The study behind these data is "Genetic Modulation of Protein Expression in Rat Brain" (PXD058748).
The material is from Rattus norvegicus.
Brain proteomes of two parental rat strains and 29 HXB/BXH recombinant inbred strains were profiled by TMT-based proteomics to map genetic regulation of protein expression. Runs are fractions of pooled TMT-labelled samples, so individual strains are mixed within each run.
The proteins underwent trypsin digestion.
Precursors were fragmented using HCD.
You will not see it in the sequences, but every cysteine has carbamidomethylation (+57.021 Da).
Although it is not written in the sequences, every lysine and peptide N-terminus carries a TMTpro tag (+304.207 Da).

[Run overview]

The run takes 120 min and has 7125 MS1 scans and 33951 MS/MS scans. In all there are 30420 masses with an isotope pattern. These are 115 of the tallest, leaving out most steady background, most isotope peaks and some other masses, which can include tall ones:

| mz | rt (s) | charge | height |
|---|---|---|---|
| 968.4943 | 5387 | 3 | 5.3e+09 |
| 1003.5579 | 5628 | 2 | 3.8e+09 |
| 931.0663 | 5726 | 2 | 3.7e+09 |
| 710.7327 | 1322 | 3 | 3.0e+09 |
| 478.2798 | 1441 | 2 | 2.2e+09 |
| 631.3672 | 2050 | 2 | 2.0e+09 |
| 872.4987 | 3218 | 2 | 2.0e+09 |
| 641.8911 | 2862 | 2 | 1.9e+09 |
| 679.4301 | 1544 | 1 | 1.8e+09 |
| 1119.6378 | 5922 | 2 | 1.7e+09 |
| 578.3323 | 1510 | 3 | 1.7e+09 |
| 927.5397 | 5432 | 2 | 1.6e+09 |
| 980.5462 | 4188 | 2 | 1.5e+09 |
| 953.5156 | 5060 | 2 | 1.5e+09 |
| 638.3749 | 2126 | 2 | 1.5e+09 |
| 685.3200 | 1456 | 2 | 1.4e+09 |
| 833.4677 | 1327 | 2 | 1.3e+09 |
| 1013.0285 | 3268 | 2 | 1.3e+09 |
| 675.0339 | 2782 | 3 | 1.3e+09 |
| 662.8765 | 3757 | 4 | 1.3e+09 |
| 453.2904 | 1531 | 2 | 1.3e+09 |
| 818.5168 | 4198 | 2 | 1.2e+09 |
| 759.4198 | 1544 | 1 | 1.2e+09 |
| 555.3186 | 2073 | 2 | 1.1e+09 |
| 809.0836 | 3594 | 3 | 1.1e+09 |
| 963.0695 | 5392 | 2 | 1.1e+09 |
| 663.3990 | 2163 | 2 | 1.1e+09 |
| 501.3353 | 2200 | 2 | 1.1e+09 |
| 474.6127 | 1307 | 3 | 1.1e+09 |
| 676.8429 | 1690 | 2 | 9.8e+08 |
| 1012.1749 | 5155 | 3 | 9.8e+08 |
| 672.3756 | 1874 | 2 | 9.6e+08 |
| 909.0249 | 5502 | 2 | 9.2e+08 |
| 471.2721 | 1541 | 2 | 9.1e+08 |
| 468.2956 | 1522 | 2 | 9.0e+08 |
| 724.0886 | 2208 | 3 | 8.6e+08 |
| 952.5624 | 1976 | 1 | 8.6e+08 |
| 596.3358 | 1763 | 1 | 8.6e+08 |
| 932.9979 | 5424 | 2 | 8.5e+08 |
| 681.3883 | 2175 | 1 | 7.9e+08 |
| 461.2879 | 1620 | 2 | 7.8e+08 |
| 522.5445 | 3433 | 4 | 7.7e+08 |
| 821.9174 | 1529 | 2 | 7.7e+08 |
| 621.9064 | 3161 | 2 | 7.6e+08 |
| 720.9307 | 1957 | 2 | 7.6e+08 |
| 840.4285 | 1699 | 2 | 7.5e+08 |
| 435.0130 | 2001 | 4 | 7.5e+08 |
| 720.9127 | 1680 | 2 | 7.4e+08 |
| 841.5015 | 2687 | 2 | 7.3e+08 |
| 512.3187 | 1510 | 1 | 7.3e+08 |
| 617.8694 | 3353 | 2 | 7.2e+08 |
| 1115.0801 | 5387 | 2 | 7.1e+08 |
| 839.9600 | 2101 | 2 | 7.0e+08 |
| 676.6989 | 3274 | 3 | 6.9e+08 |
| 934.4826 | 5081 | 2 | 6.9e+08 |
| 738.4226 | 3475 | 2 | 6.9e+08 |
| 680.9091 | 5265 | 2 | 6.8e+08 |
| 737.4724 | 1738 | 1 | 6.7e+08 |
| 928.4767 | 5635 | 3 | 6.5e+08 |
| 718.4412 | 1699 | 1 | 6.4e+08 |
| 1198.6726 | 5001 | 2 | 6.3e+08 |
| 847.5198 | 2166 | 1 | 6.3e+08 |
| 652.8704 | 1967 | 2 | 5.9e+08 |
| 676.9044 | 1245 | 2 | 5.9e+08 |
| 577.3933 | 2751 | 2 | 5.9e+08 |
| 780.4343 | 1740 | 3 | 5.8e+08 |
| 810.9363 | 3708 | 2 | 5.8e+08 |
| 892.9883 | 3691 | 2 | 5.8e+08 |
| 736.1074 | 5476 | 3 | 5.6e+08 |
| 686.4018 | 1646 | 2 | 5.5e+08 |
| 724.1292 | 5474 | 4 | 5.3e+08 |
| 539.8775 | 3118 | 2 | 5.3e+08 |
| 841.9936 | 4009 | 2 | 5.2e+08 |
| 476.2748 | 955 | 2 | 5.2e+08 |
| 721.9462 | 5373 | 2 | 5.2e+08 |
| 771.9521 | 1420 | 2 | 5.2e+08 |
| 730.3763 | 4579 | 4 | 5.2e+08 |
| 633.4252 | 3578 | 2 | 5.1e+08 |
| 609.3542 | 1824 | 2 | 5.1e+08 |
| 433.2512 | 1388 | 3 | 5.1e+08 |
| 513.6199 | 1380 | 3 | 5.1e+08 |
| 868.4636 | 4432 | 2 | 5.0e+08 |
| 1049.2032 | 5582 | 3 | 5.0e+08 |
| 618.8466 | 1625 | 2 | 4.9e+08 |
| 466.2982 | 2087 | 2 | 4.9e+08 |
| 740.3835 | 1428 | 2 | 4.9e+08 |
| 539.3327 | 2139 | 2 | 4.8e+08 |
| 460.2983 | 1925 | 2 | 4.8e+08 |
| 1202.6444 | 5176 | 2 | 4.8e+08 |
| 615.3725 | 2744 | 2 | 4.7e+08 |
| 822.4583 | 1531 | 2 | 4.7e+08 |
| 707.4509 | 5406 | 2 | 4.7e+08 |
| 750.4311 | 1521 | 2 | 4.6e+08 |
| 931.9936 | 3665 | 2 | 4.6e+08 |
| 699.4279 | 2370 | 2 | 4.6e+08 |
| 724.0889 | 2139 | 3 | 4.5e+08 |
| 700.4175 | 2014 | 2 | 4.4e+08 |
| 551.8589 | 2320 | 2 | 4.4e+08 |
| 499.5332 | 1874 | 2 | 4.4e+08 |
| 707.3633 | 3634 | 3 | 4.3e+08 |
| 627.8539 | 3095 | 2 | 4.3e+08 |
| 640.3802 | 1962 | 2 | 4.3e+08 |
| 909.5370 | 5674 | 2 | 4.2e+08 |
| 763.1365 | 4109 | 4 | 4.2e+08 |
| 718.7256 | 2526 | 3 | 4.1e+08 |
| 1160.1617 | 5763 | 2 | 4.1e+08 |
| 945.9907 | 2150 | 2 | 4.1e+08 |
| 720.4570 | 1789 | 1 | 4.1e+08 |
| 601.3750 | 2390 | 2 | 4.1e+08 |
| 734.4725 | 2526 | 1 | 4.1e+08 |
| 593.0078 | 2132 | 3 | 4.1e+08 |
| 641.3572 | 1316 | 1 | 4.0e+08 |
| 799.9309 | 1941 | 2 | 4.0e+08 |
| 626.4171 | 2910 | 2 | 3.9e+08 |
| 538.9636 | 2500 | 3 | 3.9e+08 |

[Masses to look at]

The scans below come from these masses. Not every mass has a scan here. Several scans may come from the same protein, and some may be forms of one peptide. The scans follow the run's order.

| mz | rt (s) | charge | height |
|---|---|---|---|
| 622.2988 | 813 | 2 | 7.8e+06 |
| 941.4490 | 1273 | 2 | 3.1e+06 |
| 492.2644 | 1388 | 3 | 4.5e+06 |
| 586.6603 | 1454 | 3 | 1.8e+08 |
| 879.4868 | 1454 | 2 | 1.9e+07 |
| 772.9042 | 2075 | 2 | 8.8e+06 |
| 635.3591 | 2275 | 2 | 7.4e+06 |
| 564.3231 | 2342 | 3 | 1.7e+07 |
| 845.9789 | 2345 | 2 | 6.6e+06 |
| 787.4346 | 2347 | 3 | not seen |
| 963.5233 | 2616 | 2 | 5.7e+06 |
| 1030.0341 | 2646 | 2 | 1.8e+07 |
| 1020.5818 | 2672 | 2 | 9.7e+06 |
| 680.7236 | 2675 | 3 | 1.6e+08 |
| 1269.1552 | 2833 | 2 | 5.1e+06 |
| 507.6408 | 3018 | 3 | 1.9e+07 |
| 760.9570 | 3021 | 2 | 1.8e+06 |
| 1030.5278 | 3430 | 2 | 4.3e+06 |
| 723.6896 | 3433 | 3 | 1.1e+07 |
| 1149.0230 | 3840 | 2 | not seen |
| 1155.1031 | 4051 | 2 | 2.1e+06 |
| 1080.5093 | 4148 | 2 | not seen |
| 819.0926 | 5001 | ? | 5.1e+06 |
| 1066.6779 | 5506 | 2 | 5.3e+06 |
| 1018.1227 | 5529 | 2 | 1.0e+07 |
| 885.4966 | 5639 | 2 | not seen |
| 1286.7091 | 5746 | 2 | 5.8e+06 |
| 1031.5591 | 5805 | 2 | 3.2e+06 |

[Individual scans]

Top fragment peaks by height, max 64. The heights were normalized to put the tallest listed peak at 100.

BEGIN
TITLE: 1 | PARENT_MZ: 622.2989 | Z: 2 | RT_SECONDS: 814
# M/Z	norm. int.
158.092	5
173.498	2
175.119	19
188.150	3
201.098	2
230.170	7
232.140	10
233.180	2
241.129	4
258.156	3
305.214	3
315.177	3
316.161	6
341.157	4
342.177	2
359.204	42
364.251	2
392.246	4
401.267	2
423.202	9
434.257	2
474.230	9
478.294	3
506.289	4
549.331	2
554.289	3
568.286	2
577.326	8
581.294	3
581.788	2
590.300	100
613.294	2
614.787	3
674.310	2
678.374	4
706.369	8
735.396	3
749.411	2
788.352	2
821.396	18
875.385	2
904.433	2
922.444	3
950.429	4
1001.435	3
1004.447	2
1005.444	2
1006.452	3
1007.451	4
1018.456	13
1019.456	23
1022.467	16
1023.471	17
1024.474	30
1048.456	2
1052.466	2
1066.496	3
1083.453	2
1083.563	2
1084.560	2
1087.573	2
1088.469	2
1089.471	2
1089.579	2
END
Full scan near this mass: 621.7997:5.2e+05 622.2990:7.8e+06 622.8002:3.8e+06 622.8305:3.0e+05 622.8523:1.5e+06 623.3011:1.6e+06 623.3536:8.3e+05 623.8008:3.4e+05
Annotated peaks:
* 175.119 = y1+
* 423.202 = y3+
* 392.246 = b1+
* 506.289 = b2+
* 577.326 = b3+
* 706.369 = b4+
* 821.396 = b5+
* 922.444 = b6+
* 158.092 = y1-NH3+
* 258.156 = y2-CH4SO+
* 359.204 = y3-CH4SO+
* 474.230 = y4-CH4SO+
* 674.310 = y6-CH4SO+
* 788.352 = y7-CH4SO+
* 904.433 = b6-H2O+
* 364.251 = a1+
* 478.294 = a2+
* 549.331 = a3+
* 678.374 = a4+
* 590.300 = prec-CH4SO++
* 613.294 = prec-H2O++
* 305.214 = tag ion
Putative peptide: SNAEDTM(ox)R (confidence 99%)

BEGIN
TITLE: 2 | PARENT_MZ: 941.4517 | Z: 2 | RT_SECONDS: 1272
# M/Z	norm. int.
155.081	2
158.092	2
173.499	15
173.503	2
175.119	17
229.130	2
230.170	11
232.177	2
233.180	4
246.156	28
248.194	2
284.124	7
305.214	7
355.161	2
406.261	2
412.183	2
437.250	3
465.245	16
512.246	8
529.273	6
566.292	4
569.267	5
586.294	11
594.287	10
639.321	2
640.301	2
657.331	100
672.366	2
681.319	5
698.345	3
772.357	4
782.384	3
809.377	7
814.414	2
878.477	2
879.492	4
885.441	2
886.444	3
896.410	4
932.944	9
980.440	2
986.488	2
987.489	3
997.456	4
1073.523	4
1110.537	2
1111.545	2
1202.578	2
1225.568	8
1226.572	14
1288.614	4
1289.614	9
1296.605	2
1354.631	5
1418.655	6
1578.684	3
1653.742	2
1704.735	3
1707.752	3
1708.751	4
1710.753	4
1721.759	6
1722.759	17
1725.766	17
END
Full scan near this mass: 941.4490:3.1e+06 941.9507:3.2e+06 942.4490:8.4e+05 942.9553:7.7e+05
Annotated peaks:
* 175.119 = y1+
* 246.156 = y2+
* 529.273 = y5+
* 586.294 = y6+
* 657.331 = y7+
* 772.357 = y8+
* 885.441 = y9+
* 986.488 = y10+
* 1073.523 = y11+
* 1288.614 = y13+
* 465.245 = b1+
* 594.287 = b2+
* 681.319 = b3+
* 809.377 = b4+
* 896.410 = b5+
* 997.456 = b6+
* 1110.537 = b7+
* 1225.568 = b8+
* 1296.605 = b9+
* 158.092 = y1-NH3+
* 229.130 = y2-NH3+
* 512.246 = y5-NH3+
* 569.267 = y6-NH3+
* 639.321 = y7-H2O+
* 640.301 = y7-NH3+
* 980.440 = b6-NH3+
* 437.250 = a1+
* 566.292 = a2+
* 932.944 = prec-NH3++
* 155.081 = internal-GP
* 284.124 = internal-PGE
* 355.161 = internal-PGEA
* 305.214 = tag ion
* 1111.545 = b7+ isotope
Putative peptide: CESQSTLDAGPGEAR (confidence 99%)

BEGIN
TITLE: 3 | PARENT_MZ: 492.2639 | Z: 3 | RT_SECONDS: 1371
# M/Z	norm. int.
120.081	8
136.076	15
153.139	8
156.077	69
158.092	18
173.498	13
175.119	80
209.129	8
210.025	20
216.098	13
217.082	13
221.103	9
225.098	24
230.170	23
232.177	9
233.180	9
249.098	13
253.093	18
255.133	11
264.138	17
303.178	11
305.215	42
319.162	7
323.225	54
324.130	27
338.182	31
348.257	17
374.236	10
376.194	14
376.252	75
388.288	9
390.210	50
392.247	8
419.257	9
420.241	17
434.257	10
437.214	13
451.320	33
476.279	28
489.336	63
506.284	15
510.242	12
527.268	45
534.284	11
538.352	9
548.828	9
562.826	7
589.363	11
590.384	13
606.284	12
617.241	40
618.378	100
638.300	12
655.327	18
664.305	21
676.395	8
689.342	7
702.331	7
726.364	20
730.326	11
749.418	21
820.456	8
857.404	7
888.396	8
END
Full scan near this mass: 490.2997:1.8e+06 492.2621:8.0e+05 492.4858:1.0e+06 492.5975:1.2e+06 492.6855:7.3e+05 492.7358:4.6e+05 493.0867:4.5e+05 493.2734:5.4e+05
Annotated peaks:
* 175.119 = y1+
* 303.178 = y2+
* 390.210 = y3+
* 527.268 = y4+
* 264.138 = y4++
* 655.327 = y5+
* 726.364 = y6+
* 857.404 = y7+
* 376.252 = b1+
* 489.336 = b2+
* 618.378 = b3+
* 749.418 = b4+
* 820.456 = b5+
* 158.092 = y1-NH3+
* 510.242 = y4-NH3+
* 255.133 = y4-H2O++
* 638.300 = y5-NH3+
* 319.162 = y5-H2O++
* 534.284 = b7-H2O++
* 348.257 = a1+
* 590.384 = a3+
* 216.098 = internal-SQ
* 225.098 = internal-HS
* 305.215 = tag ion
Putative peptide: ALEMAQHSQR (confidence 99%)

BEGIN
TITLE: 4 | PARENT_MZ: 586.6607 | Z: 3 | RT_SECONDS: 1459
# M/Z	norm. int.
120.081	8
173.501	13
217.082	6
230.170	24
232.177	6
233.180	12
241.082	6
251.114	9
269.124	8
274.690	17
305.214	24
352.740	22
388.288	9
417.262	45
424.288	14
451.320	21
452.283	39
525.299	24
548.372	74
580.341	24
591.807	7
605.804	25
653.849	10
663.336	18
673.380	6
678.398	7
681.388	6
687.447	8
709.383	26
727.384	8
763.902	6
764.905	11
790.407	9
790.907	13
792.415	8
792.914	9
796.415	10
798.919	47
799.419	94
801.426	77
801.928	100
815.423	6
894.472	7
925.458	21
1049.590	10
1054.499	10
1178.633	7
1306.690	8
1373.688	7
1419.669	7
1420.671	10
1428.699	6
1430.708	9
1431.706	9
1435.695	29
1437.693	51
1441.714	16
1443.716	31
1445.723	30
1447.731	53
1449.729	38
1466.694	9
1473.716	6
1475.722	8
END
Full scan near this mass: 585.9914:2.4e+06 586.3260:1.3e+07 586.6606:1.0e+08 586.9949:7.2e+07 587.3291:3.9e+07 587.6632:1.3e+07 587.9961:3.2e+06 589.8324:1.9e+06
Annotated peaks:
* 451.320 = y1+
* 548.372 = y2+
* 274.690 = y2++
* 352.740 = y3++
* 417.262 = y4++
* 1049.590 = y6+
* 525.299 = y6++
* 1178.633 = y7+
* 1306.690 = y8+
* 653.849 = y8++
* 452.283 = b1+
* 580.341 = b2+
* 709.383 = b3+
* 796.415 = b4+
* 925.458 = b5+
* 1054.499 = b6+
* 605.804 = b7++
* 687.447 = y3-NH3+
* 424.288 = a1+
* 681.388 = a3+
* 120.081 = F immonium
* 305.214 = tag ion
Putative peptide: FQESEERPK (confidence 99%)

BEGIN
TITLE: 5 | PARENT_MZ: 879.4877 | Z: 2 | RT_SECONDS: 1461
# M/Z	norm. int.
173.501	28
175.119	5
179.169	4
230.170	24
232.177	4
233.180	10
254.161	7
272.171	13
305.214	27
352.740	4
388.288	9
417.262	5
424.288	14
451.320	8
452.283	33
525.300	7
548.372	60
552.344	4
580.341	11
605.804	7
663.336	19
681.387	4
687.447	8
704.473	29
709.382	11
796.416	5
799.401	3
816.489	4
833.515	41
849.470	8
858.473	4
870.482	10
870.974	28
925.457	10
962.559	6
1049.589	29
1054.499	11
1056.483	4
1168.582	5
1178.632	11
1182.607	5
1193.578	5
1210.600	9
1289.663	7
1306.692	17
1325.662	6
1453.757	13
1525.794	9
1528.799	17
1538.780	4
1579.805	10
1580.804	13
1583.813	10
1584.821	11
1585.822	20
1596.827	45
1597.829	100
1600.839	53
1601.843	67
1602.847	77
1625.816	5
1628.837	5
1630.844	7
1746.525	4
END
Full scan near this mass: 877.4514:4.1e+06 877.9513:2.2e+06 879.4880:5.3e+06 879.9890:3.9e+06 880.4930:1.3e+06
The same neutral mass as scan 4, in a different charge state and at about the same time. Shared peaks include scan 4's b7++, y1+, y2+, y4++, y6+, y6++, y7+ and y8+.
Annotated peaks:
* 451.320 = y1+
* 548.372 = y2+
* 704.473 = y3+
* 833.515 = y4+
* 417.262 = y4++
* 962.559 = y5+
* 1049.589 = y6+
* 525.300 = y6++
* 1178.632 = y7+
* 1306.692 = y8+
* 452.283 = b1+
* 580.341 = b2+
* 709.382 = b3+
* 796.416 = b4+
* 925.457 = b5+
* 1054.499 = b6+
* 1210.600 = b7+
* 605.804 = b7++
* 687.447 = y3-NH3+
* 816.489 = y4-NH3+
* 1193.578 = b7-NH3+
* 424.288 = a1+
* 552.344 = a2+
* 681.387 = a3+
* 1182.607 = a7+
* 870.482 = prec-H2O++
* 870.974 = prec-NH3++
* 305.214 = tag ion
Putative peptide: FQESEERPK (confidence 99%)

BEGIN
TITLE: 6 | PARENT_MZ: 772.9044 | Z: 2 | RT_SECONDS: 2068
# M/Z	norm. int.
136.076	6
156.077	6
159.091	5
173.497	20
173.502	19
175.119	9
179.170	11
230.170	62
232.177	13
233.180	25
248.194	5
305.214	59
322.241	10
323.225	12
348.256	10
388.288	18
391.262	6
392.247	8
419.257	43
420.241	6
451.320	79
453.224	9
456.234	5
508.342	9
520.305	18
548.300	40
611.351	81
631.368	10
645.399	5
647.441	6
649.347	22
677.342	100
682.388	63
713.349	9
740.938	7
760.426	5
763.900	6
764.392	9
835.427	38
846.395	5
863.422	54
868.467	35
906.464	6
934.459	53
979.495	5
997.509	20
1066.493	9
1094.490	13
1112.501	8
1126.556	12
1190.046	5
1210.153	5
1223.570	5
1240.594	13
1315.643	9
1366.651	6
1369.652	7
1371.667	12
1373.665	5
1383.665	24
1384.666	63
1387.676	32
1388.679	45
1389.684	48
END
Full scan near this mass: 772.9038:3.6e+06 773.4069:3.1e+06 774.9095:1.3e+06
Annotated peaks:
* 451.320 = y1+
* 611.351 = y2+
* 682.388 = y3+
* 868.467 = y4+
* 997.509 = y5+
* 1126.556 = y6+
* 419.257 = b1+
* 548.300 = b2+
* 677.342 = b3+
* 863.422 = b4+
* 934.459 = b5+
* 1094.490 = b6+
* 979.495 = y5-H2O+
* 846.395 = b4-NH3+
* 391.262 = a1+
* 520.305 = a2+
* 649.347 = a3+
* 835.427 = a4+
* 906.464 = a5+
* 1066.493 = a6+
* 763.900 = prec-H2O++
* 764.392 = prec-NH3++
* 159.091 = W immonium
* 305.214 = tag ion
Putative peptide: NEEWACK (confidence 99%)

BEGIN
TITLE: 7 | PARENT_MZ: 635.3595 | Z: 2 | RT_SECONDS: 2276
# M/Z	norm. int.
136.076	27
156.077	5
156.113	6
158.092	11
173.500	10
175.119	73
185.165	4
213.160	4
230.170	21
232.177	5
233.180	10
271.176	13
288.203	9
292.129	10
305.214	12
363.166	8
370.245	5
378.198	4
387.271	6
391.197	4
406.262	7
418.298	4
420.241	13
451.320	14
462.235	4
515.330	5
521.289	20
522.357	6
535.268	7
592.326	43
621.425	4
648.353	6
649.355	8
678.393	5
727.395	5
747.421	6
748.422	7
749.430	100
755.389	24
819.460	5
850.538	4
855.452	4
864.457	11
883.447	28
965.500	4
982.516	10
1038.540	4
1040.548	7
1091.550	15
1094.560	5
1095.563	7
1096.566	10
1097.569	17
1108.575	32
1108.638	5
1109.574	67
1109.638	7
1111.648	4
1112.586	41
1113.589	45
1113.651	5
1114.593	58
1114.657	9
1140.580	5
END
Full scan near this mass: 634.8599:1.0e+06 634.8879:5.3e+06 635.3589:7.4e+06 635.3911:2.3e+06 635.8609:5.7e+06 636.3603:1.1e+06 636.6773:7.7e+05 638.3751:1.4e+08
Annotated peaks:
* 175.119 = y1+
* 288.203 = y2+
* 387.271 = y3+
* 515.330 = y4+
* 678.393 = y5+
* 749.430 = y6+
* 864.457 = y7+
* 406.262 = b1+
* 521.289 = b2+
* 592.326 = b3+
* 755.389 = b4+
* 883.447 = b5+
* 982.516 = b6+
* 158.092 = y1-NH3+
* 271.176 = y2-NH3+
* 370.245 = y3-NH3+
* 727.395 = a4+
* 855.452 = a5+
* 185.165 = internal-VL-CO
* 213.160 = internal-VL
* 292.129 = internal-YQ
* 363.166 = internal-AYQ
* 391.197 = internal-YQV
* 462.235 = internal-AYQV
* 136.076 = Y immonium
* 305.214 = tag ion
Putative peptide: TDAYQVLR (confidence 99%)

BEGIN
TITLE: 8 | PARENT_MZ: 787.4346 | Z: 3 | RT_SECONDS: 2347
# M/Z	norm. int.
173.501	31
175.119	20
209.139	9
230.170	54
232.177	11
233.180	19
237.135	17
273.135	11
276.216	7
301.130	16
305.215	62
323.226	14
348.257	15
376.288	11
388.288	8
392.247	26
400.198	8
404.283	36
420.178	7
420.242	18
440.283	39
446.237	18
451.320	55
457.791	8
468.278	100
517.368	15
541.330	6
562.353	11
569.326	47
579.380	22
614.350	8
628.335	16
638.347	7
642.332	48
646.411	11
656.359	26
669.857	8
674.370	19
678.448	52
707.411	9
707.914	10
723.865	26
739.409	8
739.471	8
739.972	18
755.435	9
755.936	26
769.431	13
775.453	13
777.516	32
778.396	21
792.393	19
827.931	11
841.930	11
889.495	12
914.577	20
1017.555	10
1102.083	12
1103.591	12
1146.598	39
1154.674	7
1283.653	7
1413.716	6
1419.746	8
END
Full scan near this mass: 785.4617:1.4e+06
Annotated peaks:
* 451.320 = y1+
* 579.380 = y2+
* 678.448 = y3+
* 777.516 = y4+
* 914.577 = y5+
* 457.791 = y5++
* 404.283 = b1+
* 517.368 = b2+
* 646.411 = b3+
* 775.453 = b4+
* 889.495 = b5+
* 1017.555 = b6+
* 1146.598 = b7+
* 1283.653 = b8+
* 642.332 = b8++
* 723.865 = b9++
* 792.393 = b10++
* 841.930 = b11++
* 562.353 = y2-NH3+
* 376.288 = a1+
* 400.198 = internal-YHV
* 305.215 = tag ion
Putative peptide: VLEENQEHYHVVQK (confidence 99%)

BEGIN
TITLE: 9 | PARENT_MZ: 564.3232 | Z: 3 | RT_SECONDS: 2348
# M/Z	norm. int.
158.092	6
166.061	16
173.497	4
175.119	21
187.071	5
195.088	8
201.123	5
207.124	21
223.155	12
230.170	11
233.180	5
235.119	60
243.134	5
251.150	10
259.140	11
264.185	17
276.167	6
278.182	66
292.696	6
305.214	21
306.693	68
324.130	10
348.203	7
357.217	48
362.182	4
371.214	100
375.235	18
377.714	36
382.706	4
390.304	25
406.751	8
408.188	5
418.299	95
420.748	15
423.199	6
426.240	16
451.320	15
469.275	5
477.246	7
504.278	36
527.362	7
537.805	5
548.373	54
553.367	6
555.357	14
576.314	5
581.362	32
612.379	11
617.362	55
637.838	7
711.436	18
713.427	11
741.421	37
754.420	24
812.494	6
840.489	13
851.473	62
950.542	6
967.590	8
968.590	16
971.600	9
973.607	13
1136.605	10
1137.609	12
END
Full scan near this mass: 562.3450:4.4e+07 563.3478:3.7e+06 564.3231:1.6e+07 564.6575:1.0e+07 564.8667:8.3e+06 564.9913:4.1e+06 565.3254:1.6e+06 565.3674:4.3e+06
Annotated peaks:
* 175.119 = y1+
* 276.167 = y2+
* 375.235 = y3+
* 504.278 = y4+
* 617.362 = y5+
* 754.420 = y6+
* 377.714 = y6++
* 851.473 = y7+
* 426.240 = y7++
* 950.542 = y8+
* 1136.605 = y10+
* 418.299 = b1+
* 555.357 = b2+
* 278.182 = b2++
* 612.379 = b3+
* 306.693 = b3++
* 741.421 = b4+
* 371.214 = b4++
* 840.489 = b5+
* 420.748 = b5++
* 469.275 = b6++
* 537.805 = b7++
* 158.092 = y1-NH3+
* 259.140 = y2-NH3+
* 390.304 = a1+
* 527.362 = a2+
* 713.427 = a4+
* 812.494 = a5+
* 187.071 = internal-GE
* 195.088 = internal-HG
* 201.123 = internal-VT
* 207.124 = internal-PH-CO
* 223.155 = internal-HI-CO
* 235.119 = internal-PH
* 243.134 = internal-IE
* 251.150 = internal-HI
* 324.130 = internal-HGE
* 348.203 = internal-PHI
* 423.199 = internal-HGEV
* 477.246 = internal-PHIE
* 576.314 = internal-PHIEV
* 305.214 = tag ion
* 1137.609 = y10+ isotope
Putative peptide: LHGEVPHIEVTR (confidence 99%)

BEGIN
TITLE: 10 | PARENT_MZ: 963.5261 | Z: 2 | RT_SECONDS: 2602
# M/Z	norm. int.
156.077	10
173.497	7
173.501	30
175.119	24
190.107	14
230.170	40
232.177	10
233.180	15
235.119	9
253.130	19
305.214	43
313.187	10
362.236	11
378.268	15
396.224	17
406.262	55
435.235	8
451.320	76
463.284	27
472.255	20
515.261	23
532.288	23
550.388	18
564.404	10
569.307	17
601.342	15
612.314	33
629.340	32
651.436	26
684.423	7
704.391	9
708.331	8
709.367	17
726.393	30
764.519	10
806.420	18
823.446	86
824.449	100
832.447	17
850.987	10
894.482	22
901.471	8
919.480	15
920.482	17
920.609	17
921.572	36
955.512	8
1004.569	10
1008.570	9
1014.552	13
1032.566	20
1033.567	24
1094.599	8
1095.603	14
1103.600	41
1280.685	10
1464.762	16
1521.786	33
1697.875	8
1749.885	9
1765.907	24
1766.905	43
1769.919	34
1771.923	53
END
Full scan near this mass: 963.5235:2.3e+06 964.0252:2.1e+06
Annotated peaks:
* 175.119 = y1+
* 435.235 = y3+
* 532.288 = y4+
* 629.340 = y5+
* 726.393 = y6+
* 823.446 = y7+
* 894.482 = y8+
* 1094.599 = y10+
* 406.262 = b1+
* 463.284 = b2+
* 704.391 = b5+
* 832.447 = b6+
* 919.480 = b7+
* 1032.566 = b8+
* 1103.600 = b9+
* 515.261 = y4-NH3+
* 612.314 = y5-NH3+
* 709.367 = y6-NH3+
* 806.420 = y7-NH3+
* 901.471 = b7-H2O+
* 1014.552 = b8-H2O+
* 1280.685 = b11-NH3+
* 378.268 = a1+
* 1004.569 = a8+
* 305.214 = tag ion
* 920.482 = b7+ isotope
* 1033.567 = b8+ isotope
Putative peptide: TGPSGQSLAPPPPPYR (confidence 99%)

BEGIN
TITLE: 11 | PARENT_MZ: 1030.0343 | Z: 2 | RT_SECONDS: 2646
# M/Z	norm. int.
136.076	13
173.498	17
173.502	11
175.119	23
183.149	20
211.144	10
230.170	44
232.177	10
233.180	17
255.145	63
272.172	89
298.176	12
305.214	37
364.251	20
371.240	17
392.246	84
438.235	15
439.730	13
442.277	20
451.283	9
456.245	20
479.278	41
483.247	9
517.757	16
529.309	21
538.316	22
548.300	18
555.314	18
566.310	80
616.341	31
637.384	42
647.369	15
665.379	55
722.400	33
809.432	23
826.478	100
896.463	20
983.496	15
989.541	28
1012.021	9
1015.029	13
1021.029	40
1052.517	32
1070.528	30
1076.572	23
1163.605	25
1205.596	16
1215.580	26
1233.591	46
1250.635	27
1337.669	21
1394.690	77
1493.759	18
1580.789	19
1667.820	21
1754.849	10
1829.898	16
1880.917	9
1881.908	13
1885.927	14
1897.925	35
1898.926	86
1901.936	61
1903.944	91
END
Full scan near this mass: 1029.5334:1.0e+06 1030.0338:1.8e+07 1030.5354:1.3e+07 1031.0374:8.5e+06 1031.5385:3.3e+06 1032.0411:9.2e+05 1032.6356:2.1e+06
Annotated peaks:
* 175.119 = y1+
* 272.172 = y2+
* 371.240 = y3+
* 442.277 = y4+
* 529.309 = y5+
* 616.341 = y6+
* 826.478 = y8+
* 989.541 = y9+
* 1076.572 = y10+
* 1163.605 = y11+
* 1250.635 = y12+
* 1337.669 = y13+
* 1394.690 = y14+
* 1493.759 = y15+
* 1580.789 = y16+
* 1667.820 = y17+
* 392.246 = b1+
* 479.278 = b2+
* 566.310 = b3+
* 665.379 = b4+
* 722.400 = b5+
* 809.432 = b6+
* 896.463 = b7+
* 983.496 = b8+
* 1070.528 = b9+
* 1233.591 = b10+
* 255.145 = y2-NH3+
* 548.300 = b3-H2O+
* 647.369 = b4-H2O+
* 1052.517 = b9-H2O+
* 1215.580 = b10-H2O+
* 364.251 = a1+
* 451.283 = a2+
* 538.316 = a3+
* 637.384 = a4+
* 1205.596 = a10+
* 1021.029 = prec-H2O++
* 183.149 = internal-PI-CO
* 211.144 = internal-PI
* 298.176 = internal-PIS
* 456.245 = internal-PISSA
* 555.314 = internal-PISSAV
* 136.076 = Y immonium
* 305.214 = tag ion
Putative peptide: SSSVGSSSSYPISSAVPR (confidence 99%)

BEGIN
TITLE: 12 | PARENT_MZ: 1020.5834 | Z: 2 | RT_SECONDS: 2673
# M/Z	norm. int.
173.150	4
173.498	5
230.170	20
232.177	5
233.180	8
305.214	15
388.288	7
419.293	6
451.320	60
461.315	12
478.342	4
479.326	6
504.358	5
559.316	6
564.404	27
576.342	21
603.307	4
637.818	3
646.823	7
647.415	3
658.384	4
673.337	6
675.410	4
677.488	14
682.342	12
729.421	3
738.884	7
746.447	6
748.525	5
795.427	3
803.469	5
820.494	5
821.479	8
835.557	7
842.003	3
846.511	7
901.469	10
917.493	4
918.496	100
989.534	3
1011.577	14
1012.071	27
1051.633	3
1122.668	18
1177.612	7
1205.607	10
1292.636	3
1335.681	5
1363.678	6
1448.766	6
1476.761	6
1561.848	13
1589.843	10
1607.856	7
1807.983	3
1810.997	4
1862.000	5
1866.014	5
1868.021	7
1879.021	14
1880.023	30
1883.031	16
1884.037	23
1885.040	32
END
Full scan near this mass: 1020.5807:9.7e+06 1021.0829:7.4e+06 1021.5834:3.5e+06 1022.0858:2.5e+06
Annotated peaks:
* 451.320 = y1+
* 564.404 = y2+
* 677.488 = y3+
* 748.525 = y4+
* 835.557 = y5+
* 1051.633 = y7+
* 1122.668 = y8+
* 461.315 = b1+
* 576.342 = b2+
* 675.410 = b3+
* 746.447 = b4+
* 803.469 = b5+
* 918.496 = b6+
* 989.534 = b7+
* 1205.607 = b9+
* 603.307 = b9++
* 1292.636 = b10+
* 646.823 = b10++
* 1363.678 = b11+
* 682.342 = b11++
* 1476.761 = b12+
* 738.884 = b12++
* 1589.843 = b13+
* 795.427 = b13++
* 1561.848 = y13-H2O+
* 559.316 = b2-NH3+
* 658.384 = b3-NH3+
* 729.421 = b4-NH3+
* 901.469 = b6-NH3+
* 637.818 = b10-H2O++
* 673.337 = b11-H2O++
* 647.415 = a3+
* 1177.612 = a9+
* 1335.681 = a11+
* 1448.766 = a12+
* 1011.577 = prec-H2O++
* 1012.071 = prec-NH3++
* 305.214 = tag ion
Putative peptide: RDVAGDASESALLK (confidence 99%)

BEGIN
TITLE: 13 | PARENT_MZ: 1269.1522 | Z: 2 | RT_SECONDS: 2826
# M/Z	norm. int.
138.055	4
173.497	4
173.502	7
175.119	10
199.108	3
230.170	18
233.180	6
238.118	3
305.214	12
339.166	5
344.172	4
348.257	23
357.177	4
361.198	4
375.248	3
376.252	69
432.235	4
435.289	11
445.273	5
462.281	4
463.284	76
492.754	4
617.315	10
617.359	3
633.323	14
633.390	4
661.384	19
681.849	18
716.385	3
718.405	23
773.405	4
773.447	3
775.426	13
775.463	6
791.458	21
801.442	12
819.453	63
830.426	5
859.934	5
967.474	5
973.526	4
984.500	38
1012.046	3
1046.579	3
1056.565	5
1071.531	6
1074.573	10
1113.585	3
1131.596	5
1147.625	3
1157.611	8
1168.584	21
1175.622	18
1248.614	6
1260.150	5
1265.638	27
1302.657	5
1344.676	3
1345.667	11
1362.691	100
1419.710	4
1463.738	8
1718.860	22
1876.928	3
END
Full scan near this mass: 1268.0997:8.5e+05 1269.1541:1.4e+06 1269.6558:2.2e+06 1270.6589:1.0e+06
Annotated peaks:
* 175.119 = y1+
* 361.198 = y2+
* 432.235 = y3+
* 617.315 = y6+
* 716.385 = y7+
* 773.405 = y8+
* 830.426 = y9+
* 984.500 = y11+
* 1071.531 = y12+
* 1168.584 = y13+
* 1265.638 = y14+
* 633.323 = y14++
* 1362.691 = y15+
* 681.849 = y15++
* 1463.738 = y16+
* 1718.860 = y19+
* 859.934 = y19++
* 1876.928 = y21+
* 376.252 = b1+
* 463.284 = b2+
* 661.384 = b4+
* 718.405 = b5+
* 819.453 = b6+
* 973.526 = b8+
* 1074.573 = b9+
* 1175.622 = b10+
* 344.172 = y2-NH3+
* 967.474 = y11-NH3+
* 1248.614 = y14-NH3+
* 1344.676 = y15-H2O+
* 1345.667 = y15-NH3+
* 445.273 = b2-H2O+
* 801.442 = b6-H2O+
* 1056.565 = b9-H2O+
* 1157.611 = b10-H2O+
* 348.257 = a1+
* 435.289 = a2+
* 633.390 = a4+
* 791.458 = a6+
* 1046.579 = a9+
* 1147.625 = a10+
* 1260.150 = prec-H2O++
* 199.108 = internal-PT
* 339.166 = internal-PSPG
* 357.177 = internal-PTGT
* 305.214 = tag ion
Putative peptide: ASPTGTPGTTPPPSPGGGVGGAAWR (confidence 99%)

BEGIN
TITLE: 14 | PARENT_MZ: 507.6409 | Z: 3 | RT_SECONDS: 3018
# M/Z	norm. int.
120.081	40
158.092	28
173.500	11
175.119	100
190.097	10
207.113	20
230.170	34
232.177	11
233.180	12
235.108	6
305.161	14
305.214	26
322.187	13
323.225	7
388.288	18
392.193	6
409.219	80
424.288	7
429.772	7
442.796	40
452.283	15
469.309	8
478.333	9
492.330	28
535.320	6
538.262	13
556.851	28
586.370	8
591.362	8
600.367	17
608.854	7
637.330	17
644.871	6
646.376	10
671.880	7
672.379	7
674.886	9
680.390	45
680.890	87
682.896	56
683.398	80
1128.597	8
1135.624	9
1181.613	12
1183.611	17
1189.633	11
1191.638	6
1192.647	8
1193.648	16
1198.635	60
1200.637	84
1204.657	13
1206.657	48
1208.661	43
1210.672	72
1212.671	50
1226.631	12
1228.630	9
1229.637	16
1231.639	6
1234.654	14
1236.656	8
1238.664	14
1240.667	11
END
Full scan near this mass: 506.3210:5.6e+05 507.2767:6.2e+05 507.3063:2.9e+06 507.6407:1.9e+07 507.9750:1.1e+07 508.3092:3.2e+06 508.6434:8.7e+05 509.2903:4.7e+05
Annotated peaks:
* 175.119 = y1+
* 322.187 = y2+
* 409.219 = y3+
* 538.262 = y4+
* 637.330 = y5+
* 535.320 = y6++
* 452.283 = b1+
* 442.796 = b2++
* 492.330 = b3++
* 556.851 = b4++
* 600.367 = b5++
* 158.092 = y1-NH3+
* 305.161 = y2-NH3+
* 392.193 = y3-NH3+
* 591.362 = b5-H2O++
* 424.288 = a1+
* 120.081 = F immonium
* 305.214 = tag ion
Putative peptide: FKVESFR (confidence 99%)

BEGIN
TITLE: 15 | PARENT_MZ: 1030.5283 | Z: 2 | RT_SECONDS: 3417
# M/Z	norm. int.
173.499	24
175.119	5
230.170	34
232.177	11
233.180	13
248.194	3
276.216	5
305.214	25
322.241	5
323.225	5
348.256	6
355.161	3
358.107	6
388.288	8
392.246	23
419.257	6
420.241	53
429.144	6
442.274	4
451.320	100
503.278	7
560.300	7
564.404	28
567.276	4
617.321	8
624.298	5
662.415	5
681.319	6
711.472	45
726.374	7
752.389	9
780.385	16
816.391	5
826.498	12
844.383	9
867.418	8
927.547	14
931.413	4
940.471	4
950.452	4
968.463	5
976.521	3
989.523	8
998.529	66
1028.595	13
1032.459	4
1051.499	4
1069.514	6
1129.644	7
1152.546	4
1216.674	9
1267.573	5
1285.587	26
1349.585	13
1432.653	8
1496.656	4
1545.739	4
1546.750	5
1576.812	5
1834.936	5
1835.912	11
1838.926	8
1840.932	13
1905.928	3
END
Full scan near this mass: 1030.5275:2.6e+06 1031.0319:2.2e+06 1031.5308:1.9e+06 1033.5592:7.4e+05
Annotated peaks:
* 451.320 = y1+
* 564.404 = y2+
* 711.472 = y3+
* 826.498 = y4+
* 927.547 = y5+
* 1028.595 = y6+
* 1129.644 = y7+
* 1216.674 = y8+
* 420.241 = b1+
* 567.276 = b2+
* 624.298 = b3+
* 681.319 = b4+
* 844.383 = b5+
* 931.413 = b6+
* 1032.459 = b7+
* 1349.585 = b10+
* 1496.656 = b11+
* 1576.812 = y12-CH4SO+
* 503.278 = b2-CH4SO+
* 560.300 = b3-CH4SO+
* 617.321 = b4-CH4SO+
* 780.385 = b5-CH4SO+
* 867.418 = b6-CH4SO+
* 968.463 = b7-CH4SO+
* 1069.514 = b8-CH4SO+
* 1285.587 = b10-CH4SO+
* 1432.653 = b11-CH4SO+
* 1545.739 = b12-CH4SO+
* 392.246 = a1+
* 816.391 = a5+
* 998.529 = prec-CH4SO++
* 305.214 = tag ion
* 1546.750 = b12-CH4SO+ isotope
Putative peptide: DM(ox)GGYSTTTDFIK (confidence 99%)

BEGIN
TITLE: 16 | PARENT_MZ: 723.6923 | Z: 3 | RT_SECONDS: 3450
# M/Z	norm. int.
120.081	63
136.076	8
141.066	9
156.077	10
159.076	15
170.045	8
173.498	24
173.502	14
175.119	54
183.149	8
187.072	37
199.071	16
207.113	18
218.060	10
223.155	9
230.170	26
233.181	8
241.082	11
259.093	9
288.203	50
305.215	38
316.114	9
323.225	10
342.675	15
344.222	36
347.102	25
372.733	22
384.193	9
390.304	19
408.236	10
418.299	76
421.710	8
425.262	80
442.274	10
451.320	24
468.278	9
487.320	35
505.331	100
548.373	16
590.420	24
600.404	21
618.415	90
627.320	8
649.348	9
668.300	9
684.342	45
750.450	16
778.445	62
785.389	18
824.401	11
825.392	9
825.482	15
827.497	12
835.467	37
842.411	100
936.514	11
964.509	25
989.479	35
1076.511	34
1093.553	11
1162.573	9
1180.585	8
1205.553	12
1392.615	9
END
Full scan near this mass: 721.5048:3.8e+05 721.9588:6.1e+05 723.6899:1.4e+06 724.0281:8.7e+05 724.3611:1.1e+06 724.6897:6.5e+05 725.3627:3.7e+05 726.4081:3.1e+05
Annotated peaks:
* 175.119 = y1+
* 288.203 = y2+
* 425.262 = y3+
* 627.320 = y5+
* 684.342 = y6+
* 342.675 = y6++
* 785.389 = y7+
* 842.411 = y8+
* 421.710 = y8++
* 989.479 = y9+
* 1076.511 = y10+
* 1205.553 = y11+
* 418.299 = b1+
* 505.331 = b2+
* 618.415 = b3+
* 778.445 = b4+
* 835.467 = b5+
* 964.509 = b6+
* 1093.553 = b7+
* 1180.585 = b8+
* 408.236 = y3-NH3+
* 384.193 = y7-H2O++
* 824.401 = y8-H2O+
* 825.392 = y8-NH3+
* 487.320 = b2-H2O+
* 600.404 = b3-H2O+
* 1162.573 = b8-H2O+
* 390.304 = a1+
* 590.420 = a3+
* 750.450 = a4+
* 936.514 = a6+
* 141.066 = internal-GT-H2O
* 159.076 = internal-GT
* 187.072 = internal-GE
* 218.060 = internal-CG
* 241.082 = internal-EE-H2O
* 259.093 = internal-EE
* 316.114 = internal-GEE
* 347.102 = internal-CGE
* 120.081 = F immonium
* 305.215 = tag ion
Putative peptide: LSLCGEESFGTGSDHIR (confidence 99%)

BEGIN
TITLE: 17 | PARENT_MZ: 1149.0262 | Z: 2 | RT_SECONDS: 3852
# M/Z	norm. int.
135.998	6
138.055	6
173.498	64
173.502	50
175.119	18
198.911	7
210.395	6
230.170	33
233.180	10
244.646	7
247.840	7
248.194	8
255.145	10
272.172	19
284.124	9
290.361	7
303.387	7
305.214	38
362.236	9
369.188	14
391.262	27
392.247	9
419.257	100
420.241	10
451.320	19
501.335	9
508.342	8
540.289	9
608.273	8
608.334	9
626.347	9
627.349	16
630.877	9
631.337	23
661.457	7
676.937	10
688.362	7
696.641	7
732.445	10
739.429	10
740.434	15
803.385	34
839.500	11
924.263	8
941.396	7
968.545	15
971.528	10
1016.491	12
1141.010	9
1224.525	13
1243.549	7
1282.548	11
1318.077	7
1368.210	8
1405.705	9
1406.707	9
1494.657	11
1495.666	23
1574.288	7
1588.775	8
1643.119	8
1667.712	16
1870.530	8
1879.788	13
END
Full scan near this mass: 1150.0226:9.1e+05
Annotated peaks:
* 175.119 = y1+
* 272.172 = y2+
* 941.396 = y7+
* 1224.525 = y9+
* 1494.657 = y12+
* 419.257 = b1+
* 631.337 = b3+
* 688.362 = b4+
* 803.385 = b5+
* 1016.491 = b7+
* 255.145 = y2-NH3+
* 369.188 = y3-NH3+
* 391.262 = a1+
* 305.214 = tag ion
Putative peptide: NPDGDVNGPWCYTMNPR (confidence 99%)

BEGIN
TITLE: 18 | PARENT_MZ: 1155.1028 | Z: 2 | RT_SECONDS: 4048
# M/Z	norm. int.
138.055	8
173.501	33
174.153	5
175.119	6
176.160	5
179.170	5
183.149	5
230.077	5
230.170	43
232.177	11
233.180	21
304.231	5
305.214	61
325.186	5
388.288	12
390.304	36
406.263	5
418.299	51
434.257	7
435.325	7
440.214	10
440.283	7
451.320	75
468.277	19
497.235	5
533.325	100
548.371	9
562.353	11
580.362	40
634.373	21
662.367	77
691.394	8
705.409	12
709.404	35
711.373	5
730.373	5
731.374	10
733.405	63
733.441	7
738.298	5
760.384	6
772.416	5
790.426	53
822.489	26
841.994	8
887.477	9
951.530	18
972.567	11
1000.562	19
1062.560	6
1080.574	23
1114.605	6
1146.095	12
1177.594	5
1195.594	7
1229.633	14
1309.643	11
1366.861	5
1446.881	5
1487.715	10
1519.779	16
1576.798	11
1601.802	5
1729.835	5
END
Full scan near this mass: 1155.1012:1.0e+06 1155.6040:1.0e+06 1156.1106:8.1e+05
Annotated peaks:
* 451.320 = y1+
* 580.362 = y2+
* 709.404 = y3+
* 822.489 = y4+
* 951.530 = y5+
* 1080.574 = y6+
* 1195.594 = y7+
* 1309.643 = y8+
* 1519.779 = y10+
* 1576.798 = y11+
* 418.299 = b1+
* 533.325 = b2+
* 662.367 = b3+
* 733.405 = b4+
* 790.426 = b5+
* 887.477 = b6+
* 1000.562 = b7+
* 1114.605 = b8+
* 1229.633 = b9+
* 1487.715 = b11+
* 1729.835 = b13+
* 562.353 = y2-H2O+
* 691.394 = y3-H2O+
* 1062.560 = y6-H2O+
* 1177.594 = y7-H2O+
* 772.416 = b5-H2O+
* 390.304 = a1+
* 634.373 = a3+
* 705.409 = a4+
* 972.567 = a7+
* 1146.095 = prec-H2O++
* 230.077 = internal-ND
* 325.186 = internal-PLN
* 440.214 = internal-PLND
* 305.214 = tag ion
Putative peptide: IDEAGPLNDEELEEK (confidence 99%)

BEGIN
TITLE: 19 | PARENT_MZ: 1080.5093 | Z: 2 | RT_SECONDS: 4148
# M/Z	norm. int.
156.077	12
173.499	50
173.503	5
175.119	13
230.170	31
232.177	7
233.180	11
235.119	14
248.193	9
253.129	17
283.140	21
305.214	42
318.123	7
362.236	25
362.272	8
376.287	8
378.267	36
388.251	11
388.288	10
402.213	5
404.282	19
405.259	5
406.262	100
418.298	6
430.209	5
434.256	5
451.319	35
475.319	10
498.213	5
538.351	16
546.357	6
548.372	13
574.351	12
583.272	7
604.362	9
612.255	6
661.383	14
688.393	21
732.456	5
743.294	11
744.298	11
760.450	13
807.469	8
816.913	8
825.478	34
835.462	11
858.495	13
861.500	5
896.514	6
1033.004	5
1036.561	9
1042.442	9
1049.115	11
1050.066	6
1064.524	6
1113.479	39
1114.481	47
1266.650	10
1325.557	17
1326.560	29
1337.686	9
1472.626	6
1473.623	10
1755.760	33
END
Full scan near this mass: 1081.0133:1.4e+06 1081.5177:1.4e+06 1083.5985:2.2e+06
Annotated peaks:
* 175.119 = y1+
* 498.213 = y3+
* 612.255 = y4+
* 743.294 = y5+
* 1042.442 = y8+
* 1113.479 = y9+
* 1325.557 = y11+
* 1472.626 = y12+
* 406.262 = b1+
* 574.351 = b3+
* 688.393 = b4+
* 835.462 = b5+
* 318.123 = y2-NH3+
* 378.267 = a1+
* 475.319 = a2+
* 546.357 = a3+
* 807.469 = a5+
* 283.140 = internal-PAN
* 430.209 = internal-PANF
* 583.272 = internal-PDAGLE
* 305.214 = tag ion
* 1114.481 = y9+ isotope
* 1473.623 = y12+ isotope
Putative peptide: TPANFPDAGLEMNYCR (confidence 99%)

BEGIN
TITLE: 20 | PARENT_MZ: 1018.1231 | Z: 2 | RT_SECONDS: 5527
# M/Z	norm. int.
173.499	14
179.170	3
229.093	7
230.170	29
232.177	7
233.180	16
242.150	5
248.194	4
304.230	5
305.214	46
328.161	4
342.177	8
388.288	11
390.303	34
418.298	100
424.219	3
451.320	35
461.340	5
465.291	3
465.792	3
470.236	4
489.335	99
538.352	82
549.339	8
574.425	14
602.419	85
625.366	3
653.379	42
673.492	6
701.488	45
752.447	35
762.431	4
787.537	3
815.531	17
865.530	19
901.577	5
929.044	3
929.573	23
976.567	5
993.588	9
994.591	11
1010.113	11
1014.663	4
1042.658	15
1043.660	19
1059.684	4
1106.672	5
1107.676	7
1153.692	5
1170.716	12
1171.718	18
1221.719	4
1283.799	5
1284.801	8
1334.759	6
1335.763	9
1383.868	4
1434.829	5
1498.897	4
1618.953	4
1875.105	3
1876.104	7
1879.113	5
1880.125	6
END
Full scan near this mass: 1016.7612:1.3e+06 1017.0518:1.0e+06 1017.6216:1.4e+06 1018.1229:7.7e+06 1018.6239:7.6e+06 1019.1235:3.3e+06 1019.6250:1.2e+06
Annotated peaks:
* 451.320 = y1+
* 538.352 = y2+
* 653.379 = y3+
* 752.447 = y4+
* 865.530 = y5+
* 993.588 = y6+
* 1106.672 = y7+
* 1334.759 = y9+
* 418.298 = b1+
* 489.335 = b2+
* 602.419 = b3+
* 701.488 = b4+
* 815.531 = b5+
* 929.573 = b6+
* 1042.658 = b7+
* 1170.716 = b8+
* 1283.799 = b9+
* 976.567 = y6-NH3+
* 1153.692 = b8-NH3+
* 390.303 = a1+
* 461.340 = a2+
* 574.425 = a3+
* 673.492 = a4+
* 787.537 = a5+
* 901.577 = a6+
* 1014.663 = a7+
* 229.093 = internal-NN
* 242.150 = internal-LQ
* 328.161 = internal-VNN
* 342.177 = internal-NNL
* 470.236 = internal-NNLQ
* 305.214 = tag ion
* 994.591 = y6+ isotope
* 1043.660 = b7+ isotope
* 1284.801 = b9+ isotope
* 1335.763 = y9+ isotope
Putative peptide: LALVNNLQIVDSK (confidence 99%)

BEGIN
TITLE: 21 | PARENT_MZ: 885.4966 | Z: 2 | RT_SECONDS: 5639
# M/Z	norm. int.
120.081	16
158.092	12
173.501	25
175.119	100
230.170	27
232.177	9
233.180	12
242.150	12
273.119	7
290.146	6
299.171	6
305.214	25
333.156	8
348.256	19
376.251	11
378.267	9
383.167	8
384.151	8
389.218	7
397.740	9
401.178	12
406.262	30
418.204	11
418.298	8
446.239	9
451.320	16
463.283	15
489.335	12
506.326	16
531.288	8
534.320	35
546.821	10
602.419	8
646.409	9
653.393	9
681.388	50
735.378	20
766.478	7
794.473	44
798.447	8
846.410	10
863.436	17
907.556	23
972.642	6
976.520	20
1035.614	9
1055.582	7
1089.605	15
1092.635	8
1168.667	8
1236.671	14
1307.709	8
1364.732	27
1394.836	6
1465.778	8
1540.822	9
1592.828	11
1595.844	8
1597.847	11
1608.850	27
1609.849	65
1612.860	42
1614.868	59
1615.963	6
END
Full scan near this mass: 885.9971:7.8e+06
Annotated peaks:
* 175.119 = y1+
* 290.146 = y2+
* 418.204 = y3+
* 531.288 = y4+
* 735.378 = y6+
* 863.436 = y7+
* 976.520 = y8+
* 1089.605 = y9+
* 1236.671 = y10+
* 1307.709 = y11+
* 1364.732 = y12+
* 406.262 = b1+
* 463.283 = b2+
* 534.320 = b3+
* 681.388 = b4+
* 794.473 = b5+
* 907.556 = b6+
* 1035.614 = b7+
* 1092.635 = b8+
* 158.092 = y1-NH3+
* 273.119 = y2-NH3+
* 401.178 = y3-NH3+
* 846.410 = y7-NH3+
* 378.267 = a1+
* 506.326 = a3+
* 653.393 = a4+
* 766.478 = a5+
* 242.150 = internal-LQ
* 299.171 = internal-LQG
* 333.156 = internal-QGF
* 389.218 = internal-FIQ
* 446.239 = internal-LQGF
* 120.081 = F immonium
* 305.214 = tag ion
Putative peptide: TGAFLLQGFIQDR (confidence 99%)

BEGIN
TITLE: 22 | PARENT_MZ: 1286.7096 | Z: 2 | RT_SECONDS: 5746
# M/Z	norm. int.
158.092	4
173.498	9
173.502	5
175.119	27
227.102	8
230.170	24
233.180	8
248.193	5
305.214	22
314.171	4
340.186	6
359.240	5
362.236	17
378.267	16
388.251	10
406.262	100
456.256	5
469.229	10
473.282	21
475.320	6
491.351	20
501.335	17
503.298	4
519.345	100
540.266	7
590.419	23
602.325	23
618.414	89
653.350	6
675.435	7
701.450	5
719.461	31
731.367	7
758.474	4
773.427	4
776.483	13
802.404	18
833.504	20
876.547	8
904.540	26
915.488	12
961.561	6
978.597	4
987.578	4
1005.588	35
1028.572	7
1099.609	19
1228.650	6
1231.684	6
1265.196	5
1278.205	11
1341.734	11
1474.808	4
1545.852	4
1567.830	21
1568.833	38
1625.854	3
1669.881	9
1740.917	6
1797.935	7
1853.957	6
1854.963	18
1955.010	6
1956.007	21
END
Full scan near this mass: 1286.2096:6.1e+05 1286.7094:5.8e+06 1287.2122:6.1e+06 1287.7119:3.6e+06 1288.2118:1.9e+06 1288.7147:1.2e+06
Annotated peaks:
* 175.119 = y1+
* 359.240 = y3+
* 473.282 = y4+
* 602.325 = y5+
* 731.367 = y6+
* 802.404 = y7+
* 915.488 = y8+
* 1028.572 = y9+
* 1099.609 = y10+
* 1228.650 = y11+
* 1341.734 = y12+
* 1567.830 = y14+
* 1853.957 = y18+
* 1955.010 = y19+
* 406.262 = b1+
* 519.345 = b2+
* 618.414 = b3+
* 719.461 = b4+
* 776.483 = b5+
* 833.504 = b6+
* 904.540 = b7+
* 1005.588 = b8+
* 1231.684 = b10+
* 158.092 = y1-NH3+
* 456.256 = y4-NH3+
* 501.335 = b2-H2O+
* 701.450 = b4-H2O+
* 758.474 = b5-H2O+
* 987.578 = b8-H2O+
* 378.267 = a1+
* 491.351 = a2+
* 590.419 = a3+
* 876.547 = a7+
* 1278.205 = prec-NH3++
* 227.102 = internal-PE
* 314.171 = internal-LEA
* 340.186 = internal-PEL
* 469.229 = internal-PELE
* 540.266 = internal-PELEA
* 653.350 = internal-PELEAL
* 305.214 = tag ion
* 1568.833 = y14+ isotope
Putative peptide: TLVTGGATPELEALIAEENALR (confidence 99%)

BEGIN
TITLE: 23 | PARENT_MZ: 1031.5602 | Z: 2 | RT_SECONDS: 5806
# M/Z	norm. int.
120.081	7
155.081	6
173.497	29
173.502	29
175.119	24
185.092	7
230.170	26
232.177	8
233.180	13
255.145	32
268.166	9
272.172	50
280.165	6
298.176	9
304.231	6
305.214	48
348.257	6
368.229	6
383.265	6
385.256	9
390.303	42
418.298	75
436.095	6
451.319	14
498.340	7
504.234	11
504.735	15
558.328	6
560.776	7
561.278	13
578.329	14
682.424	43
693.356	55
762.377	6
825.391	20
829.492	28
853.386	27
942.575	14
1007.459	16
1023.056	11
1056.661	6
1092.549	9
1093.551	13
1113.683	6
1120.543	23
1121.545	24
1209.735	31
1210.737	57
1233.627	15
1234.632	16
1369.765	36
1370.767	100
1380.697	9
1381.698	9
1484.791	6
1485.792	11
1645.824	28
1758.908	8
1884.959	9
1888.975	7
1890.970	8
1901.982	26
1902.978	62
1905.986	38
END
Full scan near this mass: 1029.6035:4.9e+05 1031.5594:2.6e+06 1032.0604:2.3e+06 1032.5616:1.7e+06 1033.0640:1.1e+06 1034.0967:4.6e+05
Annotated peaks:
* 175.119 = y1+
* 272.172 = y2+
* 385.256 = y3+
* 498.340 = y4+
* 682.424 = y6+
* 829.492 = y7+
* 942.575 = y8+
* 1209.735 = y11+
* 1369.765 = y12+
* 1484.791 = y13+
* 418.298 = b1+
* 578.329 = b2+
* 693.356 = b3+
* 853.386 = b4+
* 1007.459 = b6+
* 1120.543 = b7+
* 1233.627 = b8+
* 1380.697 = b9+
* 255.145 = y2-NH3+
* 368.229 = y3-NH3+
* 390.303 = a1+
* 825.391 = a4+
* 1092.549 = a7+
* 1023.056 = prec-NH3++
* 155.081 = internal-PG
* 185.092 = internal-PS
* 268.166 = internal-PGL
* 280.165 = internal-PSL-H2O
* 298.176 = internal-PSL
* 436.095 = internal-CDC
* 120.081 = F immonium
* 305.214 = tag ion
* 1093.551 = a7+ isotope
* 1121.545 = b7+ isotope
* 1234.632 = b8+ isotope
* 1381.698 = b9+ isotope
Putative peptide: LCDCPGLIFPSLLPR (confidence 99%)

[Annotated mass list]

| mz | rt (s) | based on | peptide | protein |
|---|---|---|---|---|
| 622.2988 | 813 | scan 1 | SNAEDTM(ox)R | Plec |
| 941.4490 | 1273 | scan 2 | CESQSTLDAGPGEAR | Nptx1 |
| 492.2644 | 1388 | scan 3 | ALEMAQHSQR | Brsk1 |
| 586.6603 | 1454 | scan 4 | FQESEERPK | Hspa4 |
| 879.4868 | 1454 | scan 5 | FQESEERPK | Hspa4 |
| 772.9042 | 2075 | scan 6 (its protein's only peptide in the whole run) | NEEWACK | Osbpl8 (rests on one peptide) |
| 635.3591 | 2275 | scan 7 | TDAYQVLR | Mia3 |
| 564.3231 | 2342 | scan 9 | LHGEVPHIEVTR | Relch |
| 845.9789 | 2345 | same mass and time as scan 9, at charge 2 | LHGEVPHIEVTR | Relch |
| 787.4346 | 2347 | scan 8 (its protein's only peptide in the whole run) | VLEENQEHYHVVQK | Nup107 (rests on one peptide) |
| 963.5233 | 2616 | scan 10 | TGPSGQSLAPPPPPYR | Wipf2 |
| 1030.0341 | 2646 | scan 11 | SSSVGSSSSYPISSAVPR | Plec |
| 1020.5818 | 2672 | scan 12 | RDVAGDASESALLK | Atp1a3 |
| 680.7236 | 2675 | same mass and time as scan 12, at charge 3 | RDVAGDASESALLK | Atp1a3 |
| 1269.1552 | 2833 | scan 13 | ASPTGTPGTTPPPSPGGGVGGAAWR | Brsk1 |
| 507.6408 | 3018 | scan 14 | FKVESFR | Pebp1 |
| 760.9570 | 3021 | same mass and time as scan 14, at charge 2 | FKVESFR | Pebp1 |
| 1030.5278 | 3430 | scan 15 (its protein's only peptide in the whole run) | DM(ox)GGYSTTTDFIK | Idh3B (rests on one peptide) |
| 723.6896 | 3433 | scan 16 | LSLCGEESFGTGSDHIR | Pgm1 |
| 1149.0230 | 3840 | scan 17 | NPDGDVNGPWCYTMNPR | Plg |
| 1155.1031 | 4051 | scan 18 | IDEAGPLNDEELEEK | Smarca5 |
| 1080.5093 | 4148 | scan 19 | TPANFPDAGLEMNYCR | Plg |
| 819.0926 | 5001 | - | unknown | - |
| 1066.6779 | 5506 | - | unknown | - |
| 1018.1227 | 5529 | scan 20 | LALVNNLQIVDSK | Relch |
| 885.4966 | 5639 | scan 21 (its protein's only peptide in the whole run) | TGAFLLQGFIQDR | Bax (rests on one peptide) |
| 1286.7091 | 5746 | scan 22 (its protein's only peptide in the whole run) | TLVTGGATPELEALIAEENALR | Kcnma1 (rests on one peptide) |
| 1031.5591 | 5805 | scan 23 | LCDCPGLIFPSLLPR | Gnl1 |

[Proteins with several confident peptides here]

- Scans 1 and 11: 2 peptides of Plectin (Plec, P30427). These scans cover residues 2093-2100 and 4387-4404 of its 4687 residues.
- Scans 3 and 13: 2 peptides of Serine/threonine-protein kinase BRSK1 (Brsk1, B2DD29). These scans cover residues 420-429 and 526-550 of its 778 residues.
- Scans 9 and 20: 2 peptides of RAB11-binding protein RELCH (Relch, A0A8I5ZRA1). These scans cover residues 785-796 and 1103-1115 of its 1226 residues.
- Scans 17 and 19: 2 peptides of Plasminogen (Plg, Q01177). These scans cover residues 411-426 and 533-549 of its 812 residues.